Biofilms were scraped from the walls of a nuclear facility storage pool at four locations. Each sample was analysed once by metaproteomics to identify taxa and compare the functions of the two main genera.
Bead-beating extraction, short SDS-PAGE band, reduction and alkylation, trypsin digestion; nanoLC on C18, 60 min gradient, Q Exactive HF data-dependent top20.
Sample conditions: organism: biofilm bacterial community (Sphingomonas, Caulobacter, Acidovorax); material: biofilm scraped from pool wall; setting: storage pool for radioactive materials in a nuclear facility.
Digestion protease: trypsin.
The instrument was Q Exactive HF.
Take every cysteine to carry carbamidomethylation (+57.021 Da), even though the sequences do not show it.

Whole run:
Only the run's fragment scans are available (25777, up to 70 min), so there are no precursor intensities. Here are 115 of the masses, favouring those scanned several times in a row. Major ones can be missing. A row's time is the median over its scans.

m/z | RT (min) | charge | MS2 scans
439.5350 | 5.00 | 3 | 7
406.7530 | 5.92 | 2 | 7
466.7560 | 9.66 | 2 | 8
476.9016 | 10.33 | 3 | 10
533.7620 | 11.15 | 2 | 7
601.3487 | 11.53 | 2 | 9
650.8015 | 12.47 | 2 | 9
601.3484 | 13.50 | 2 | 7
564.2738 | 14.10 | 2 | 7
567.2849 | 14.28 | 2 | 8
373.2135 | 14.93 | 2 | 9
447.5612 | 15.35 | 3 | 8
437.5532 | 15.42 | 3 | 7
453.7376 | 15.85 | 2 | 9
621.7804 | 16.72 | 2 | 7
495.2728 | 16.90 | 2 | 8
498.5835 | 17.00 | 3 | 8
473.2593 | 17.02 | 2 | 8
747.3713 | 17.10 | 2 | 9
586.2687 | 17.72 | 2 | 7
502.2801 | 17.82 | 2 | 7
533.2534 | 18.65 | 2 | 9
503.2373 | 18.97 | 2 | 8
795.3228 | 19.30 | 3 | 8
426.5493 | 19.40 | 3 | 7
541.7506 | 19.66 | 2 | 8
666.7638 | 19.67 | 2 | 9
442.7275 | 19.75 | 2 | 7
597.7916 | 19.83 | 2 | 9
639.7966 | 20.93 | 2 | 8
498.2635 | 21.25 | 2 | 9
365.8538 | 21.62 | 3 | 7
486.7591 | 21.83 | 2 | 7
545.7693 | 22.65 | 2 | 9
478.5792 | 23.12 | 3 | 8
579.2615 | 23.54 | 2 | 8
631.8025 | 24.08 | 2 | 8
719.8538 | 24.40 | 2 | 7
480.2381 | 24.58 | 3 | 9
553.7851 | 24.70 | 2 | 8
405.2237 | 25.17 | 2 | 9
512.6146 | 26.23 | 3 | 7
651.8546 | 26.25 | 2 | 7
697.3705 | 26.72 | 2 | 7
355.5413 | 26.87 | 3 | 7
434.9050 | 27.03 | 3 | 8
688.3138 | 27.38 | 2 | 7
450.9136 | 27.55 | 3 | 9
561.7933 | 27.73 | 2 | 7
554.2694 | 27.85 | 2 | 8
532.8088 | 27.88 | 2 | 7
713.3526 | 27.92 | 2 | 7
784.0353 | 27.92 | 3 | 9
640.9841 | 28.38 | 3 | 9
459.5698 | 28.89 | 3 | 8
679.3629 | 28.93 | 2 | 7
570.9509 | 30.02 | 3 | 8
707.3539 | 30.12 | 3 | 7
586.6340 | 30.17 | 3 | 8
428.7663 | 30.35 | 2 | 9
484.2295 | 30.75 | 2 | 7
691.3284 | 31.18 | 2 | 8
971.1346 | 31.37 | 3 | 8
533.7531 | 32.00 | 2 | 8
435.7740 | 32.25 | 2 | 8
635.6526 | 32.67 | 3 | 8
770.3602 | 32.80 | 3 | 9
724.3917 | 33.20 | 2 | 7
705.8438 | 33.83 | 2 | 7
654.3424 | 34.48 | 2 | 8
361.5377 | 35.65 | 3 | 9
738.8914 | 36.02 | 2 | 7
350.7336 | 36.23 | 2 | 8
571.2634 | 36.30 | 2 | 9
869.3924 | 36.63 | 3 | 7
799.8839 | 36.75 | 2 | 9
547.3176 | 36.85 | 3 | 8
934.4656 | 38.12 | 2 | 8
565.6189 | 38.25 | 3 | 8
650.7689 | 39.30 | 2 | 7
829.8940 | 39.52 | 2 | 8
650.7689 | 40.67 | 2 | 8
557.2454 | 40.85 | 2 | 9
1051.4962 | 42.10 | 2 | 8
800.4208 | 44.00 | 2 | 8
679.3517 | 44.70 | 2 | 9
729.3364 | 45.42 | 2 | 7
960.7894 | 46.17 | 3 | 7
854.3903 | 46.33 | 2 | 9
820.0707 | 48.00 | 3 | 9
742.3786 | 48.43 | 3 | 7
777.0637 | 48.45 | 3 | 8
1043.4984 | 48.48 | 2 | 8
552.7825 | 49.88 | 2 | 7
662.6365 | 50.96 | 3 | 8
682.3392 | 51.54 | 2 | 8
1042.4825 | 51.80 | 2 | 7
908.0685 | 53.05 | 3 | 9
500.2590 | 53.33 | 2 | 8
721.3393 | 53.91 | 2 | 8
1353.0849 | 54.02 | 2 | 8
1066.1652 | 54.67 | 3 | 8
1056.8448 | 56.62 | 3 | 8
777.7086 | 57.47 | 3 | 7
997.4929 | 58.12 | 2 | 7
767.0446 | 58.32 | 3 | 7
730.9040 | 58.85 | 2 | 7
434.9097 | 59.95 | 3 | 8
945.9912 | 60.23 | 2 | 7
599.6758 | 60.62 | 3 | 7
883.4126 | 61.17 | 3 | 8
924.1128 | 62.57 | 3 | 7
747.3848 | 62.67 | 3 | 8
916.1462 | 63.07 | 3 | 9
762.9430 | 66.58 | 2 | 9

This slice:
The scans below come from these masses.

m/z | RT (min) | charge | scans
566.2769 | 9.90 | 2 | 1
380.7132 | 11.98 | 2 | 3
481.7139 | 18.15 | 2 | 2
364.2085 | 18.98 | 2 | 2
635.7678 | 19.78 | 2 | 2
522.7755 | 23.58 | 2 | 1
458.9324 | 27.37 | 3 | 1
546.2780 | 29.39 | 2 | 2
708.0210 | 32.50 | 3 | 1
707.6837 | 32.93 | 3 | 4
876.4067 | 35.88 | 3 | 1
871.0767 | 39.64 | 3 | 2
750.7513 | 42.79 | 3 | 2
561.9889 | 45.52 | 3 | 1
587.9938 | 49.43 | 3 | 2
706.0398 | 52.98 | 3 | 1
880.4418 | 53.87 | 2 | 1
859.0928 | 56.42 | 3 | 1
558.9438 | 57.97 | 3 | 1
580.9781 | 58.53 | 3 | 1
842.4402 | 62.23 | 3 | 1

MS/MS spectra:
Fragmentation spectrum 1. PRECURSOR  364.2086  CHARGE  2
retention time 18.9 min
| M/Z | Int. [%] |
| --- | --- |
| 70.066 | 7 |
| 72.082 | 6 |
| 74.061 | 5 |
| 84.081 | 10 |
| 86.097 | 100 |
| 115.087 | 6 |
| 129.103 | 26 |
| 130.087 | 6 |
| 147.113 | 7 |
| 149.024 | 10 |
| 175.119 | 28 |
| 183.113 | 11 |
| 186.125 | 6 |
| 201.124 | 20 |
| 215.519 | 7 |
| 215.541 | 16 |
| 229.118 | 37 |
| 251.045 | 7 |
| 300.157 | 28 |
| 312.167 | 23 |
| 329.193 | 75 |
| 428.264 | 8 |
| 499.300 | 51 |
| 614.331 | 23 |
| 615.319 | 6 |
Interpreted peaks: 175.119 -> y1+ +R, 329.193 -> y3+ +PG, 428.264 -> y4+ +V, 499.300 -> y5+ +A, 614.331 -> y6+ +D, 229.118 -> b2+ +LD, 300.157 -> b3+ +A, 312.167 -> y3-NH3+, 201.124 -> a2+, 70.066 -> imm P, 72.082 -> imm V, 86.097 -> imm L/I
Interpretation: LDAVPGR [almost certain, 99%]

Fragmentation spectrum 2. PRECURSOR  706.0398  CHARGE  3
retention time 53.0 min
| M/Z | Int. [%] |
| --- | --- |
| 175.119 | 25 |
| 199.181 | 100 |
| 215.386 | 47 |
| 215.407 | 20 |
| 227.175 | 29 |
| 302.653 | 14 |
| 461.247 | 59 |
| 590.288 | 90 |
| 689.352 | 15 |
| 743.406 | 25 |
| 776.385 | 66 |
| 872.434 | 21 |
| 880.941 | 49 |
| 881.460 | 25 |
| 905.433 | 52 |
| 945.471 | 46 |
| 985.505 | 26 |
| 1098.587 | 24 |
Interpreted peaks: 175.119 -> y1+ +R, 461.247 -> y5+, 590.288 -> y6+ +E, 689.352 -> y7+ +V, 776.385 -> y8+ +S, 905.433 -> y9+ +E, 880.941 -> y17++, 945.471 -> y18++ +E, 227.175 -> b2+ +LI, 985.505 -> b9+, 1098.587 -> b10+ +L, 872.434 -> y17-NH3++, 199.181 -> a2+
Interpretation: LIEPGRGDFLLESVEGGATR [almost certain, 99%]

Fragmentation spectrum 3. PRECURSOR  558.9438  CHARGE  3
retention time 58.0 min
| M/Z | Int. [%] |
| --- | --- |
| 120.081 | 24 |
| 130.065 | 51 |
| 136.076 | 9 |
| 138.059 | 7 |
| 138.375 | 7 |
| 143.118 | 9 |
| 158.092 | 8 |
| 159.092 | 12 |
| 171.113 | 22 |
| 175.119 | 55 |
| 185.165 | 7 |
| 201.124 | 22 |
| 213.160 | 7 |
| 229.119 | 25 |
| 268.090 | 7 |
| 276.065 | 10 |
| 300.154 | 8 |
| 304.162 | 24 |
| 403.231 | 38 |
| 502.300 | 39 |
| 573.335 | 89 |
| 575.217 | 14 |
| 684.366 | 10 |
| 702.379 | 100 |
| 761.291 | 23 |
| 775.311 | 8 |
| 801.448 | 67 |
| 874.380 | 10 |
Interpreted peaks: 175.119 -> y1+ +R, 304.162 -> y2+ +E, 403.231 -> y3+ +V, 502.300 -> y4+ +V, 573.335 -> y5+ +A, 702.379 -> y6+ +E, 801.448 -> y7+ +V, 171.113 -> b2+ +VA, 300.154 -> b3+ +E, 575.217 -> b5+ +CD, 761.291 -> b6+ +W, 874.380 -> b7+ +I, 158.092 -> y1-NH3+, 684.366 -> y6-H2O+, 143.118 -> a2+, 185.165 -> internal IV-CO, 201.124 -> internal VE-CO, 213.160 -> internal IV, 229.119 -> internal VE, 276.065 -> internal CD, 159.092 -> imm W
Interpretation: VAECDWIVEAVVER [almost certain, 99%]

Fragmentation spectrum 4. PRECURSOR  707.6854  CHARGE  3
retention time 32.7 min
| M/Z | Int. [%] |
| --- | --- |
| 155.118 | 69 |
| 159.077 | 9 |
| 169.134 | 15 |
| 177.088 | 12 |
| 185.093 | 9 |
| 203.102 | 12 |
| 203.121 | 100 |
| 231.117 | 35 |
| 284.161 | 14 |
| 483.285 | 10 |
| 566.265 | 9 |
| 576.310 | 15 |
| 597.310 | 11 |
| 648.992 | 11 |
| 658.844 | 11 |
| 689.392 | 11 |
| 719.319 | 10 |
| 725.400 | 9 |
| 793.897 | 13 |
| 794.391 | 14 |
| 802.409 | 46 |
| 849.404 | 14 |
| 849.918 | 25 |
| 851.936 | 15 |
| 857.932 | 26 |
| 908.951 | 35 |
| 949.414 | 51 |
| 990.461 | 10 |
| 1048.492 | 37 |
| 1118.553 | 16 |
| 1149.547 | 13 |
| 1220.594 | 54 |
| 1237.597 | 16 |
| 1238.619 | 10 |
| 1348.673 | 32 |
Interpreted peaks: 177.088 -> y2+ +AS, 231.117 -> b2+ +VM, 949.414 -> b8+, 1048.492 -> b9+ +V, 1149.547 -> b10+ +T, 1348.673 -> b12+ +AK, 851.936 -> b16++, 908.951 -> b17++ +N, 159.077 -> y2-H2O+, 566.265 -> b10-H2O++, 203.121 -> a2+, 284.161 -> internal PVS
Interpretation: VMNADRFDVTAKPVSANQAS [highly likely, 90%]

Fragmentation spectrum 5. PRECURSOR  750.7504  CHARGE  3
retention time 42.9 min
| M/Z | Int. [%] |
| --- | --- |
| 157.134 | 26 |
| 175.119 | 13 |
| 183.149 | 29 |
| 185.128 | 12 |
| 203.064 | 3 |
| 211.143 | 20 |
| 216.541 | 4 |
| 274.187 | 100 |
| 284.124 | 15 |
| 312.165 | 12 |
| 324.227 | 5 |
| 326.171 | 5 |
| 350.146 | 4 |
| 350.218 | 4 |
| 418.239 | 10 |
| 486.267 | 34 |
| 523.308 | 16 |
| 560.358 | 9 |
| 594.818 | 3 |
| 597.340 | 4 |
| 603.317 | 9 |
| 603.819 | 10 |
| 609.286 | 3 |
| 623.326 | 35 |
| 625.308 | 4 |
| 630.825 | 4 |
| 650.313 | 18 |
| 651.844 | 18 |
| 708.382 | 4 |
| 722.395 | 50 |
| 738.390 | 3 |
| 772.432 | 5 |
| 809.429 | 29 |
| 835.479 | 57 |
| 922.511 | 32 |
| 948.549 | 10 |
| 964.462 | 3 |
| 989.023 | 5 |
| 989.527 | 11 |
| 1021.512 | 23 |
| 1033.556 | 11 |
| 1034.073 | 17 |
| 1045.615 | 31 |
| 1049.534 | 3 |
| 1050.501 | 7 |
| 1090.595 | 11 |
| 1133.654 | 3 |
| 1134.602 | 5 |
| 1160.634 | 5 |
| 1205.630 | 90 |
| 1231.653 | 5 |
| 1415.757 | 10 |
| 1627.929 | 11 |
Interpreted peaks: 175.119 -> y1+ +R, 274.187 -> y2+ +V, 486.267 -> y4+ +PD, 623.326 -> y5+ +H, 312.165 -> y5++, 722.395 -> y6+ +V, 835.479 -> y7+ +I, 418.239 -> y7++, 948.549 -> y8+ +I, 1045.615 -> y9+ +P, 523.308 -> y9++, 1160.634 -> y10+ +D, 1033.556 -> y20++, 185.128 -> b2+ +AL, 597.340 -> b7+, 809.429 -> b9+ +PD, 922.511 -> b10+ +L, 1090.595 -> b12+ +PA, 1205.630 -> b13+ +D, 603.317 -> b13++, 651.844 -> b14++ +P, 1415.757 -> b15+ +I, 708.382 -> b15++, 1627.929 -> b17+ +IV, 989.023 -> b20++ +HPD, 157.134 -> a2+, 183.149 -> internal LP-CO, 211.143 -> internal LP, 284.124 -> internal PAD, 324.227 -> internal PII, 326.171 -> internal PDL, 350.146 -> internal HPD, 350.218 -> internal IVH, 560.358 -> internal PIIVH, 609.286 -> internal PDLPAD, 603.819 -> b13++ 13C, 989.527 -> b20++ 13C
Interpretation: ALGGAARPDLPADPIIVHPDVR [almost certain, 99%]

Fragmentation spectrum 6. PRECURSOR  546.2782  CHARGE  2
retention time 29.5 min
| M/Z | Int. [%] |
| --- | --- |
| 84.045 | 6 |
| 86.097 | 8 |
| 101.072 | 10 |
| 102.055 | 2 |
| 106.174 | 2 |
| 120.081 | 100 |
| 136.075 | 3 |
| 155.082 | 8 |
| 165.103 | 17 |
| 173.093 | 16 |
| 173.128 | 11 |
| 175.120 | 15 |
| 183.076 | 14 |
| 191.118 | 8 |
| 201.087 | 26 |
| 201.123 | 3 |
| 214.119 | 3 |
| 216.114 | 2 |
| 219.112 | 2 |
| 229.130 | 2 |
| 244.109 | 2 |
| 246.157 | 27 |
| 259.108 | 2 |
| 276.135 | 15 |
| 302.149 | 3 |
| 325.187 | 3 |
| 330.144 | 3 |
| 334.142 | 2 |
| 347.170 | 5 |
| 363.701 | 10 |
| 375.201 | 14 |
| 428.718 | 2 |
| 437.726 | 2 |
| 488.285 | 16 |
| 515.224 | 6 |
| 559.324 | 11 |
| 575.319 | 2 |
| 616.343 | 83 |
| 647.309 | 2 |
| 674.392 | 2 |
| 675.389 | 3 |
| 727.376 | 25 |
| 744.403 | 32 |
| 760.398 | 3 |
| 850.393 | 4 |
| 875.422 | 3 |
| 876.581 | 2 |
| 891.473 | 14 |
Interpreted peaks: 175.120 -> y1+ +R, 246.157 -> y2+ +A, 375.201 -> y3+ +E, 488.285 -> y4+ +I, 559.324 -> y5+ +A, 616.343 -> y6+ +G, 744.403 -> y7+ +Q, 891.473 -> y8+ +F, 201.087 -> b2+ +EA, 229.130 -> y2-NH3+, 727.376 -> y7-NH3+, 363.701 -> y7-H2O++, 437.726 -> y8-NH3++, 183.076 -> b2-H2O+, 330.144 -> b3-H2O+, 515.224 -> b5-H2O+, 102.055 -> a1+, 173.093 -> a2+, 191.118 -> internal AF-CO, 219.112 -> internal AF, 276.135 -> internal FQ, 84.045 -> imm E-H2O, 86.097 -> imm L/I, 101.072 -> imm Q, 120.081 -> imm F
Interpretation: EAFQGAIEAR [almost certain, 99%]

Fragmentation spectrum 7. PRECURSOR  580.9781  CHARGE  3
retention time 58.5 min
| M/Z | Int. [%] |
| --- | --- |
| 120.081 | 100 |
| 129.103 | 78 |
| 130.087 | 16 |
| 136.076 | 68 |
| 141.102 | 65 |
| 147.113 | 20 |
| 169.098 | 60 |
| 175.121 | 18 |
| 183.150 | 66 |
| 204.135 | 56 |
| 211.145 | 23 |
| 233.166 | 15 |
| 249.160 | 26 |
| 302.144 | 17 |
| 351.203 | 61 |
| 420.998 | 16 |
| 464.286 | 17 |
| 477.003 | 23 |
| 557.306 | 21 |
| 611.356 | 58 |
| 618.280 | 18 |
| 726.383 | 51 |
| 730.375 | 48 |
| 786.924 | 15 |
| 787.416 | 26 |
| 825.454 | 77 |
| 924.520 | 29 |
Interpreted peaks: 147.113 -> y1+ +K, 204.135 -> y2+ +G, 351.203 -> y3+ +F, 464.286 -> y4+ +L, 611.356 -> y5+ +F, 726.383 -> y6+ +D, 825.454 -> y7+ +V, 924.520 -> y8+ +V, 730.375 -> y12++, 786.924 -> y13++ +L, 169.098 -> b2+ +AP, 129.103 -> y1-H2O+, 130.087 -> y1-NH3+, 141.102 -> a2+, 183.150 -> internal PL-CO, 211.145 -> internal PL, 618.280 -> internal PLYED, 120.081 -> imm F, 136.076 -> imm Y
Interpretation: APLYEDKVVDFLFGK [almost certain, 99%]

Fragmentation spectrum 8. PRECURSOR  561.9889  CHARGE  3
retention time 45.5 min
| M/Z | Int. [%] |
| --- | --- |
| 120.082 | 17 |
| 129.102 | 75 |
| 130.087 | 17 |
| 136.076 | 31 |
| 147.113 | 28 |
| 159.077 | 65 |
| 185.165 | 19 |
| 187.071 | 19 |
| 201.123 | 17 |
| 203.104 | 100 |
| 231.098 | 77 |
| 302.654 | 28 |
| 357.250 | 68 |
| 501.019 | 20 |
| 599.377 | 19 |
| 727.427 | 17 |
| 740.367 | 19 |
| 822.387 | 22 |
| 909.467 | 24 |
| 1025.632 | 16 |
Interpreted peaks: 147.113 -> y1+ +K, 357.250 -> y3+ +PL, 599.377 -> y5+ +LE, 1025.632 -> y9+, 231.098 -> b2+ +TE, 129.102 -> y1-H2O+, 130.087 -> y1-NH3+, 203.104 -> a2+
Interpretation: TEVSNKAELLLEPLK [highly likely, 90%]

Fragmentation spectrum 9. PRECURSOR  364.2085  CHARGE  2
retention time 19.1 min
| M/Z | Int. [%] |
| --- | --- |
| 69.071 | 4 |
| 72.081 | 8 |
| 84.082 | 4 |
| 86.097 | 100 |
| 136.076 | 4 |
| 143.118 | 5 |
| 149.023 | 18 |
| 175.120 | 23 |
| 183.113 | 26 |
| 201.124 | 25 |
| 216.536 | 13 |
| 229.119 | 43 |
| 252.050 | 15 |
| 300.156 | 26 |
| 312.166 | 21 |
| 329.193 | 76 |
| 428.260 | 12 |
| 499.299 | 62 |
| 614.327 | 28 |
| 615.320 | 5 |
Same precursor as scan 1 and at about the same time. Shared peaks include that scan's b2+, b3+, y1+, y3+, y4+, y5+ and y6+.
Interpreted peaks: 175.120 -> y1+ +R, 329.193 -> y3+ +PG, 428.260 -> y4+ +V, 499.299 -> y5+ +A, 614.327 -> y6+ +D, 229.119 -> b2+ +LD, 300.156 -> b3+ +A, 312.166 -> y3-NH3+, 201.124 -> a2+, 72.081 -> imm V, 86.097 -> imm L/I
Interpretation: LDAVPGR [almost certain, 99%]

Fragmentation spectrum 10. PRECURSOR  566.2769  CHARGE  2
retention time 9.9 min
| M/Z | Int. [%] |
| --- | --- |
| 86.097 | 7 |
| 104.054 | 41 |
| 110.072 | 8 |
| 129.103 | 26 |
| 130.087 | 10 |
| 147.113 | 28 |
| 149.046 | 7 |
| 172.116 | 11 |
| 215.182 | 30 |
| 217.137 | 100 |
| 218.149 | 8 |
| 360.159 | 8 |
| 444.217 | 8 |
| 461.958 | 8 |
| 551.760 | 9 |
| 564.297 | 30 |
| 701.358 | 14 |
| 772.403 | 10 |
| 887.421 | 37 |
Interpreted peaks: 147.113 -> y1+ +K, 218.149 -> y2+ +A, 564.297 -> y6+, 701.358 -> y7+ +H, 772.403 -> y8+ +A, 887.421 -> y9+ +D, 444.217 -> y9++, 360.159 -> b3+ +MID, 129.103 -> y1-H2O+, 130.087 -> y1-NH3+, 217.137 -> a2+, 86.097 -> imm L/I, 104.054 -> imm M, 110.072 -> imm H
Interpretation: MIDAHTGSTAK [almost certain, 99%]

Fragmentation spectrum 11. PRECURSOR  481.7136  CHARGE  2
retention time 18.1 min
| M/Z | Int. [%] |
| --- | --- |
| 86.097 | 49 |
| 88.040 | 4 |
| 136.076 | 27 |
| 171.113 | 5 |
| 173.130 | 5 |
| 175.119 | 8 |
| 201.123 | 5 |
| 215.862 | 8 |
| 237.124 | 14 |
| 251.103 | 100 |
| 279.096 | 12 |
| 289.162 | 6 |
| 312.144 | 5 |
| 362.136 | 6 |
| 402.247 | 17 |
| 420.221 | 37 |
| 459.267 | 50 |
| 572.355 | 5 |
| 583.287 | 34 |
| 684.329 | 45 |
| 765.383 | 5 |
Interpreted peaks: 175.119 -> y1+ +R, 420.221 -> y4+ +SSA, 583.287 -> y5+ +Y, 684.329 -> y6+ +T, 279.096 -> b2+ +DY, 362.136 -> b3-H2O+, 88.040 -> a1+, 251.103 -> a2+, 136.076 -> imm Y
Interpretation: DYTYSSAR [highly likely, 85%] or YDTYGSTR [less likely, 15%]
Different peptides fit this precursor.

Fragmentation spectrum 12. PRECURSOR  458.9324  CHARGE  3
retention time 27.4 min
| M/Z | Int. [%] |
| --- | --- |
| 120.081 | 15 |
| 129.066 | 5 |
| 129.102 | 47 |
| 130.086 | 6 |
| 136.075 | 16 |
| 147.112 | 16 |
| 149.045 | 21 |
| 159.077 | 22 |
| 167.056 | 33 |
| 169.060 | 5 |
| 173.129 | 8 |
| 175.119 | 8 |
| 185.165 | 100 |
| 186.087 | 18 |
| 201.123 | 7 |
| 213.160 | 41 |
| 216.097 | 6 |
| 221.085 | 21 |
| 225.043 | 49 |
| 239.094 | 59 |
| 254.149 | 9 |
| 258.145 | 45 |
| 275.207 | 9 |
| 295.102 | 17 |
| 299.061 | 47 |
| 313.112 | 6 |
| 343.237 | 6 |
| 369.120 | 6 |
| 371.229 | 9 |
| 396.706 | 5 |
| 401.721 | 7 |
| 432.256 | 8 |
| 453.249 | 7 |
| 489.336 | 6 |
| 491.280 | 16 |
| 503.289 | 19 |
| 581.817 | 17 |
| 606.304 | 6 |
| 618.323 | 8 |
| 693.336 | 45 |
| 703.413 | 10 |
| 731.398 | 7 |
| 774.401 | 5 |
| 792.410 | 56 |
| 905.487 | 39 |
Interpreted peaks: 147.112 -> y1+ +K, 491.280 -> y4+ +KTD, 606.304 -> y5+ +D, 693.336 -> y6+ +S, 792.410 -> y7+ +V, 396.706 -> y7++, 905.487 -> y8+ +I, 453.249 -> y8++, 581.817 -> y11++ +TGV, 213.160 -> b2+ +VL, 371.229 -> b4+ +TG, 129.102 -> y1-H2O+, 130.086 -> y1-NH3+, 774.401 -> y7-H2O+, 185.165 -> a2+, 258.145 -> internal TGV
Interpretation: VLTGVIVSDKTDK [almost certain, 99%]

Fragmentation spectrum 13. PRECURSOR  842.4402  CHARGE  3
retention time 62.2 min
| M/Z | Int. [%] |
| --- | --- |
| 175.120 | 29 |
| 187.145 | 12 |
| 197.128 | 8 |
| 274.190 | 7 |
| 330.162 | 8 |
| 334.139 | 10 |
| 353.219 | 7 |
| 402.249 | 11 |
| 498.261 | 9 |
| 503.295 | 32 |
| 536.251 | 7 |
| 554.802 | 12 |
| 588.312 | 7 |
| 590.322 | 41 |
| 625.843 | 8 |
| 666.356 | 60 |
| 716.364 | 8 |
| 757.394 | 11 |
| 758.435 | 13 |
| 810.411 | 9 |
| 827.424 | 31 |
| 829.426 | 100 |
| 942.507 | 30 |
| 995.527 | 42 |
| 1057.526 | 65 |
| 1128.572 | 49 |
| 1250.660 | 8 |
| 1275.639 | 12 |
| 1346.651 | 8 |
Interpreted peaks: 175.120 -> y1+ +R, 274.190 -> y2+ +V, 402.249 -> y3+ +Q, 503.295 -> y4+ +T, 666.356 -> y5+ +Y, 829.426 -> y6+ +Y, 942.507 -> y7+ +L, 1057.526 -> y8+ +D, 1128.572 -> y9+ +A, 1275.639 -> y10+ +F, 1346.651 -> y11+ +A, 330.162 -> b3+ +LTD, 827.424 -> b8+, 995.527 -> b10+ +PA, 1250.660 -> b13+ +LAA, 757.394 -> y13-NH3++, 197.128 -> b2-H2O+, 810.411 -> b8-NH3+, 187.145 -> a2+, 334.139 -> internal FAD, 353.219 -> internal APAL
Interpretation: LTDLAQNAPALAAFADLYYTQVR [almost certain, 99%]

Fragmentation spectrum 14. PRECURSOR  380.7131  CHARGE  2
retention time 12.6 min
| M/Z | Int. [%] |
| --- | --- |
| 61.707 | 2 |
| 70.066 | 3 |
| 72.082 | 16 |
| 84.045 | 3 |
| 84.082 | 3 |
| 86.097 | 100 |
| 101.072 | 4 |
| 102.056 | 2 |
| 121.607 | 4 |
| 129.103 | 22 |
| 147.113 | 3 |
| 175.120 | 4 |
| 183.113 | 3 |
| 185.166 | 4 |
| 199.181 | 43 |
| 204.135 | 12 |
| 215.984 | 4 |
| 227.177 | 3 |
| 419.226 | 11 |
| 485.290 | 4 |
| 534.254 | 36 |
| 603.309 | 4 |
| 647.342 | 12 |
Interpreted peaks: 147.113 -> y1+ +K, 204.135 -> y2+ +G, 419.226 -> y4+ +SQ, 534.254 -> y5+ +D, 647.342 -> y6+ +L, 227.177 -> b2+ +LL, 129.103 -> y1-H2O+, 199.181 -> a2+, 84.045 -> imm Q-NH3, 84.082 -> imm K-NH3, 86.097 -> imm L/I, 101.072 -> imm Q
Interpretation: LLDSQGK [highly likely, 90%]

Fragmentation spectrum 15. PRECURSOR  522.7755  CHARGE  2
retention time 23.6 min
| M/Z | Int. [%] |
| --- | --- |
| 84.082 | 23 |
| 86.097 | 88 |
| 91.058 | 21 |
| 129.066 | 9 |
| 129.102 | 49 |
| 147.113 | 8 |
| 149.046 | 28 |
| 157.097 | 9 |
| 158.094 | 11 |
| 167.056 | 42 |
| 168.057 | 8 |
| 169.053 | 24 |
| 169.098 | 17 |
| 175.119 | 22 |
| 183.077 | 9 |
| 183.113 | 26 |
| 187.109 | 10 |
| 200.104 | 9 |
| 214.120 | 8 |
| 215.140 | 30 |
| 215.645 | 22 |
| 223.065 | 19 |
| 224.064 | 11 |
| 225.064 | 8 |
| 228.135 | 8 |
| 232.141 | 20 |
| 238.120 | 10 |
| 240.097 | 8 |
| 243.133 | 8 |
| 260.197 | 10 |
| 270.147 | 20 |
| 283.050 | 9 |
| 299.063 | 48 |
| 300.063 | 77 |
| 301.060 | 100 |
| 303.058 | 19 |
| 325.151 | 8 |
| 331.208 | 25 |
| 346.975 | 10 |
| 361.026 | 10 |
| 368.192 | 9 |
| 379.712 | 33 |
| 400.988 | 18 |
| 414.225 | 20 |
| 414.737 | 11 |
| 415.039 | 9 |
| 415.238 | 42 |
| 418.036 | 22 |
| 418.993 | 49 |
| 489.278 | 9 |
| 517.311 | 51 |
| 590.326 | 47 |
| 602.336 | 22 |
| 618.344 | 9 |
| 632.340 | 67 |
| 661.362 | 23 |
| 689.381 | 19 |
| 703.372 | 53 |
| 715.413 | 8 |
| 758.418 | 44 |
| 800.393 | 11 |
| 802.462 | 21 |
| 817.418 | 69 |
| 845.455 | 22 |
Interpreted peaks: 175.119 -> y1+ +R, 232.141 -> y2+ +G, 331.208 -> y3+ +V, 517.311 -> y5+ +SV, 632.340 -> y6+ +D, 703.372 -> y7+ +A, 817.418 -> y8+ +N, 129.066 -> b2+ +AG, 228.135 -> b3+ +V, 158.094 -> y1-NH3+, 800.393 -> y8-NH3+, 325.151 -> b4-NH3+
Interpretation: AGVNADSVVGR [almost certain, 99%]

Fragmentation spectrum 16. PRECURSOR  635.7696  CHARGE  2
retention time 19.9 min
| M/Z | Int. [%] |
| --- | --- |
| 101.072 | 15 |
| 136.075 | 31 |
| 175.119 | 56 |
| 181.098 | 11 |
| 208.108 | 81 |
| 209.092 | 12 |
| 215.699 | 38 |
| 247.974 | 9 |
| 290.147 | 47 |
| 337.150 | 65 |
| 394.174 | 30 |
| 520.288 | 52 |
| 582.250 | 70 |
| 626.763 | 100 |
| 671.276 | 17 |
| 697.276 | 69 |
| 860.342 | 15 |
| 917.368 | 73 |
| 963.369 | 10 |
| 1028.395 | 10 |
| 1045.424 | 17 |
Interpreted peaks: 175.119 -> y1+ +R, 290.147 -> y2+ +D, 582.250 -> y4+ +YE, 697.276 -> y5+ +D, 860.342 -> y6+ +Y, 917.368 -> y7+ +G, 1045.424 -> y8+ +Q, 1028.395 -> y8-NH3+, 208.108 -> b2-H2O+, 209.092 -> b2-NH3+, 337.150 -> b3-NH3+, 394.174 -> b4-NH3+, 671.276 -> b6-H2O+, 101.072 -> a1+, 626.763 -> precursor-H2O++, 136.075 -> imm Y
Interpretation: QPQGYDYEDR [almost certain, 99%]

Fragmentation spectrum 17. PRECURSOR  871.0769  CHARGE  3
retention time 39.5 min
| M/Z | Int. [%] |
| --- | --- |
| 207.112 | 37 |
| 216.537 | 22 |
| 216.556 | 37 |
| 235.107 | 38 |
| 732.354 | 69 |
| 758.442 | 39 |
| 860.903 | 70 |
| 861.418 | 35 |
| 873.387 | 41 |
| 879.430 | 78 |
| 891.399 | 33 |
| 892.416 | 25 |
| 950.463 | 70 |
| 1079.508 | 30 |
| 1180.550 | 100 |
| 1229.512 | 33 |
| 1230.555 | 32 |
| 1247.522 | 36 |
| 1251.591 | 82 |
Interpreted peaks: 732.354 -> y6+, 879.430 -> y7+ +F, 950.463 -> y8+ +A, 1079.508 -> y9+ +E, 1180.550 -> y10+ +T, 1251.591 -> y11+ +A, 860.903 -> y16++, 235.107 -> b2+ +AY, 891.399 -> b8+, 1247.522 -> b12+, 861.418 -> y7-H2O+, 873.387 -> b8-H2O+, 1229.512 -> b12-H2O+, 207.112 -> a2+
Interpretation: AYMTSHSIPDGSIATEAFGEQRDK [highly likely, 90%]

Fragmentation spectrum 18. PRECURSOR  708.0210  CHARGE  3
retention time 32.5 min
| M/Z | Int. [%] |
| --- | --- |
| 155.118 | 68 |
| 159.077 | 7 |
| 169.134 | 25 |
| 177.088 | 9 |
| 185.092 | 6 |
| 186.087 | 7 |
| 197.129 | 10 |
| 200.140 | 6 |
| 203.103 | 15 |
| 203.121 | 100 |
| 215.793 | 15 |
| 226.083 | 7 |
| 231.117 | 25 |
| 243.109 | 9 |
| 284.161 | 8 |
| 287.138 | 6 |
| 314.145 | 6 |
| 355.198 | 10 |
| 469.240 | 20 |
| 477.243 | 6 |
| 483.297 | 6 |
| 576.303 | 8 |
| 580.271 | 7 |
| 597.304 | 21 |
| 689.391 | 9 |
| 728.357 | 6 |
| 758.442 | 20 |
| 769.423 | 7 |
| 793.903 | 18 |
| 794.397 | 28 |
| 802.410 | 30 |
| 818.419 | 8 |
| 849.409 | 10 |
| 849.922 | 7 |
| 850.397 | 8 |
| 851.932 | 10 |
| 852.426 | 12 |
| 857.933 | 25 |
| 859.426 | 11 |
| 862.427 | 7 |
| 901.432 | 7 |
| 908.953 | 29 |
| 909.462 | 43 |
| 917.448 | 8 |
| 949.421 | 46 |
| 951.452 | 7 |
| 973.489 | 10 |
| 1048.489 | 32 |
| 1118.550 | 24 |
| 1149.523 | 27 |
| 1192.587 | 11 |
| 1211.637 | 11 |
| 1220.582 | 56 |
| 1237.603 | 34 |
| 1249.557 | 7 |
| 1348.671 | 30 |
Interpreted peaks: 177.088 -> y2+ +AS, 231.117 -> b2+ +VM, 949.421 -> b8+, 1048.489 -> b9+ +V, 1149.523 -> b10+ +T, 1220.582 -> b11+ +A, 1348.671 -> b12+ +K, 851.932 -> b16++, 908.953 -> b17++ +N, 159.077 -> y2-H2O+, 287.138 -> y3-H2O+, 203.121 -> a2+, 1192.587 -> a11+, 284.161 -> internal PVS, 314.145 -> internal ANQ, 355.198 -> internal PVSA, 469.240 -> internal PVSAN, 597.304 -> internal PVSANQ, 852.426 -> b16++ 13C, 909.462 -> b17++ 13C
Interpretation: VMNADRFDVTAKPVSANQAS selected as M+1 [highly likely, 90%]

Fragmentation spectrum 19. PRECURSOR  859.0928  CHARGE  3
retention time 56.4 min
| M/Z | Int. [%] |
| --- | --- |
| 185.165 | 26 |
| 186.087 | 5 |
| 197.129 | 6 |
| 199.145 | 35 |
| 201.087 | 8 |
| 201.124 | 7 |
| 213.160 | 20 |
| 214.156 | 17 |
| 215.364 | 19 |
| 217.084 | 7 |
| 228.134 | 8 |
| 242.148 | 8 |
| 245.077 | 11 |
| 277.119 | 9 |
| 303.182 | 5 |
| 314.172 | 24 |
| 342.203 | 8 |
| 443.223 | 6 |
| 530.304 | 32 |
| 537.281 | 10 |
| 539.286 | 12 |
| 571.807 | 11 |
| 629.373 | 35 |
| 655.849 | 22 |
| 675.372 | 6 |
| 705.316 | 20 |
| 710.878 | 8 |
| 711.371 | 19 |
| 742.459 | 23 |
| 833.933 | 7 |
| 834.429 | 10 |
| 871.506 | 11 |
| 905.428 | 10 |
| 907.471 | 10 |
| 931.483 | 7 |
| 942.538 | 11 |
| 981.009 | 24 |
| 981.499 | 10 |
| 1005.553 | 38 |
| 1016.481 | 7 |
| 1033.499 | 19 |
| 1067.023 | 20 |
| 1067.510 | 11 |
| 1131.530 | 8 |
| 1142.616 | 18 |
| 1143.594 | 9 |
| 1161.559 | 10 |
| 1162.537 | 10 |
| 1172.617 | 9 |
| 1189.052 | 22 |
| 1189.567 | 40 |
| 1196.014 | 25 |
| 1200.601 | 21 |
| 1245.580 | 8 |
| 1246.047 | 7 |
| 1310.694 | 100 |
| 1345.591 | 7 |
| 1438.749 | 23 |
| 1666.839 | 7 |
Interpreted peaks: 537.281 -> y5+, 1005.553 -> y10+, 1142.616 -> y11+ +H, 571.807 -> y11++, 1310.694 -> y13+ +PA, 655.849 -> y13++, 1438.749 -> y14+ +Q, 1666.839 -> y16+ +EV, 833.933 -> y16++, 907.471 -> y17++ +F, 981.009 -> y18++ +F, 1067.023 -> y20++ +GD, 1131.530 -> y21++ +E, 1189.052 -> y22++ +D, 199.145 -> b2+ +VV, 314.172 -> b3+ +D, 931.483 -> y9-NH3+, 710.878 -> y14-H2O++, 711.371 -> y14-NH3++, 1345.591 -> b12-NH3+, 186.087 -> internal AN, 217.084 -> internal DE-CO, 228.134 -> internal VQ, 245.077 -> internal DE, 277.119 -> internal FE, 834.429 -> y16++ 13C
Interpretation: VVDEGDFFEVQPAHGANIITGFGR [highly likely, 90%]

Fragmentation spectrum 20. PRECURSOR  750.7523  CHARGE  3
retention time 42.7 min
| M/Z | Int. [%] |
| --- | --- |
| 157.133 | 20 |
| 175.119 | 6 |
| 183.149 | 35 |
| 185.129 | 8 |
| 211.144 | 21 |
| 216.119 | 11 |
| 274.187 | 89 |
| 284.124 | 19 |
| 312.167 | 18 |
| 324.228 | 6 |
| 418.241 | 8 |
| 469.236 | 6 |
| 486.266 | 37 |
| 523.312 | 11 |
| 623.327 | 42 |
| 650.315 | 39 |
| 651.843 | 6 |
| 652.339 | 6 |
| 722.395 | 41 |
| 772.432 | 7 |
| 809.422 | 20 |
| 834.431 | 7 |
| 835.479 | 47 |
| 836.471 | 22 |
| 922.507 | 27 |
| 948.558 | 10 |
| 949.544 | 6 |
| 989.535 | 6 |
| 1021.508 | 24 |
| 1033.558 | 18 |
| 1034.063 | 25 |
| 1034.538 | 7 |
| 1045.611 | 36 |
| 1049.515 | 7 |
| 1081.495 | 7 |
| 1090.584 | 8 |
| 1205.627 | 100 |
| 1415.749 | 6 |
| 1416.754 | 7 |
Same precursor as scan 5 and at about the same time. Shared peaks include that scan's y5++, y6+, y7+, y7++, y8+, y9+, y9++ and y20++.
Interpreted peaks: 175.119 -> y1+ +R, 274.187 -> y2+ +V, 486.266 -> y4+ +PD, 623.327 -> y5+ +H, 312.167 -> y5++, 722.395 -> y6+ +V, 835.479 -> y7+ +I, 418.241 -> y7++, 948.558 -> y8+ +I, 1045.611 -> y9+ +P, 523.312 -> y9++, 1033.558 -> y20++, 185.129 -> b2+ +AL, 809.422 -> b9+, 922.507 -> b10+ +L, 1090.584 -> b12+ +PA, 1205.627 -> b13+ +D, 651.843 -> b14++ +P, 1415.749 -> b15+ +I, 469.236 -> y4-NH3+, 157.133 -> a2+, 183.149 -> internal LP-CO, 211.144 -> internal LP, 284.124 -> internal PAD, 324.228 -> internal PII, 652.339 -> b14++ 13C, 1034.063 -> y20++ 13C, 1416.754 -> b15+ 13C
Interpretation: ALGGAARPDLPADPIIVHPDVR [almost certain, 99%]

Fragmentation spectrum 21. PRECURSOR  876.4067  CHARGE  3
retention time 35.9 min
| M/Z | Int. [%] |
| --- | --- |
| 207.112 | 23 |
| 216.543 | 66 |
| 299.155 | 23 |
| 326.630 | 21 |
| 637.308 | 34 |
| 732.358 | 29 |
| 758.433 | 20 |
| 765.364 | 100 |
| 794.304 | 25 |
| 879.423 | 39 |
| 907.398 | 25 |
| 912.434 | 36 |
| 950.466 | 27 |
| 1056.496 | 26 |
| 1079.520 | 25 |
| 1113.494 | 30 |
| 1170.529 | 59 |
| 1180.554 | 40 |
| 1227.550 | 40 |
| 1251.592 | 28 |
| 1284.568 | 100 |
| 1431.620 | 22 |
Against scan 17, the neutral mass is about 15.99 Da heavier. The peaks in common include that scan's y6+, y7+, y8+, y9+, y10+ and y11+. Moved by the same mass: scan 17's b8+ to 907.398.
Interpreted peaks: 732.358 -> y6+, 879.423 -> y7+ +F, 950.466 -> y8+ +A, 1079.520 -> y9+ +E, 1180.554 -> y10+ +T, 1251.592 -> y11+ +A, 794.304 -> b7+, 907.398 -> b8+ +I, 207.112 -> a2+
Interpretation: AYM[Oxidation]TSHSIPDGSIATEAFGEQRDK [highly likely, 90%]

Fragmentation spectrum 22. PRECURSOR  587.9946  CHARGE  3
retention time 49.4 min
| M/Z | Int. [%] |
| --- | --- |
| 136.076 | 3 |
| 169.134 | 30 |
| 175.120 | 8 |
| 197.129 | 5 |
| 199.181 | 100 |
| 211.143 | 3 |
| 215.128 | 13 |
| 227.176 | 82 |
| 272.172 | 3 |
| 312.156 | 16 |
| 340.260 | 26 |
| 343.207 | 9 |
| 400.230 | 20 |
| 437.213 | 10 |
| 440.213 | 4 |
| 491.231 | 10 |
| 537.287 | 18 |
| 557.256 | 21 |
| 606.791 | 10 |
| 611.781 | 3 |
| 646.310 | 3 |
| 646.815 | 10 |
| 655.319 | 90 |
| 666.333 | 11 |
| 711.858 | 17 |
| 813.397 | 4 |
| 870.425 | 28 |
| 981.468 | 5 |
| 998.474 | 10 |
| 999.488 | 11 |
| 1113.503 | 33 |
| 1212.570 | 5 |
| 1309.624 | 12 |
Interpreted peaks: 175.120 -> y1+ +R, 343.207 -> y3+ +PA, 400.230 -> y4+ +G, 537.287 -> y5+ +H, 666.333 -> y6+ +E, 813.397 -> y7+ +F, 870.425 -> y8+ +G, 998.474 -> y9+ +Q, 1113.503 -> y10+ +D, 557.256 -> y10++, 1212.570 -> y11+ +V, 606.791 -> y11++, 1309.624 -> y12+ +P, 655.319 -> y12++, 711.858 -> y13++ +L, 227.176 -> b2+ +LI, 340.260 -> b3+ +I, 491.231 -> y9-NH3++, 646.310 -> y12-H2O++, 199.181 -> a2+, 169.134 -> internal PV-CO, 197.129 -> internal PV, 211.143 -> internal LP, 312.156 -> internal PVD, 440.213 -> internal PVDQ
Interpretation: LIILPVDQGFEHGPAR [almost certain, 99%]

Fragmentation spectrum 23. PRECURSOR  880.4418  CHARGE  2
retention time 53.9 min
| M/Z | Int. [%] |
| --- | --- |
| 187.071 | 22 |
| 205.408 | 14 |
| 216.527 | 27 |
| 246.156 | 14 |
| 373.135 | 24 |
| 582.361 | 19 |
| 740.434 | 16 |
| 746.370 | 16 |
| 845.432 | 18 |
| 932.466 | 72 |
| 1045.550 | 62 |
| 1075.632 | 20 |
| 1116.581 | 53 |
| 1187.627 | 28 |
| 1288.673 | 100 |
Interpreted peaks: 246.156 -> y2+ +AR, 746.370 -> y6+, 845.432 -> y7+ +V, 932.466 -> y8+ +S, 1045.550 -> y9+ +L, 1116.581 -> y10+ +A, 1187.627 -> y11+ +A, 1288.673 -> y12+ +T, 187.071 -> b2+ +AD, 373.135 -> b4+ +AD
Interpretation: ADADVTAALSVEEIEAR [almost certain, 99%]

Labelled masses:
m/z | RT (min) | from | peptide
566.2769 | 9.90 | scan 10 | MIDAHTGSTAK
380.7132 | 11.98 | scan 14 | LLDSQGK
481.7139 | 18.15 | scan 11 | DYTYSSAR
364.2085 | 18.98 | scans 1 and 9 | LDAVPGR
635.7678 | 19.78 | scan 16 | QPQGYDYEDR
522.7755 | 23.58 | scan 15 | AGVNADSVVGR
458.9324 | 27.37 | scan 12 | VLTGVIVSDKTDK
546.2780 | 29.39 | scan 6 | EAFQGAIEAR
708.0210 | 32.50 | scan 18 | VMNADRFDVTAKPVSANQAS selected as M+1
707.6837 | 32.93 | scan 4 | VMNADRFDVTAKPVSANQAS
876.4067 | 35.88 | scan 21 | AYM[Oxidation]TSHSIPDGSIATEAFGEQRDK
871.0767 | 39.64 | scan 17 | AYMTSHSIPDGSIATEAFGEQRDK
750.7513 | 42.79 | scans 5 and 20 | ALGGAARPDLPADPIIVHPDVR
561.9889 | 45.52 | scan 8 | TEVSNKAELLLEPLK
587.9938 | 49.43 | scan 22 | LIILPVDQGFEHGPAR
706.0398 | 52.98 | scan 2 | LIEPGRGDFLLESVEGGATR
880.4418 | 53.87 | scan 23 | ADADVTAALSVEEIEAR
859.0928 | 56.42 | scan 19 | VVDEGDFFEVQPAHGANIITGFGR
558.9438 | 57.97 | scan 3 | VAECDWIVEAVVER
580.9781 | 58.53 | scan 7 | APLYEDKVVDFLFGK
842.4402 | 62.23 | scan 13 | LTDLAQNAPALAAFADLYYTQVR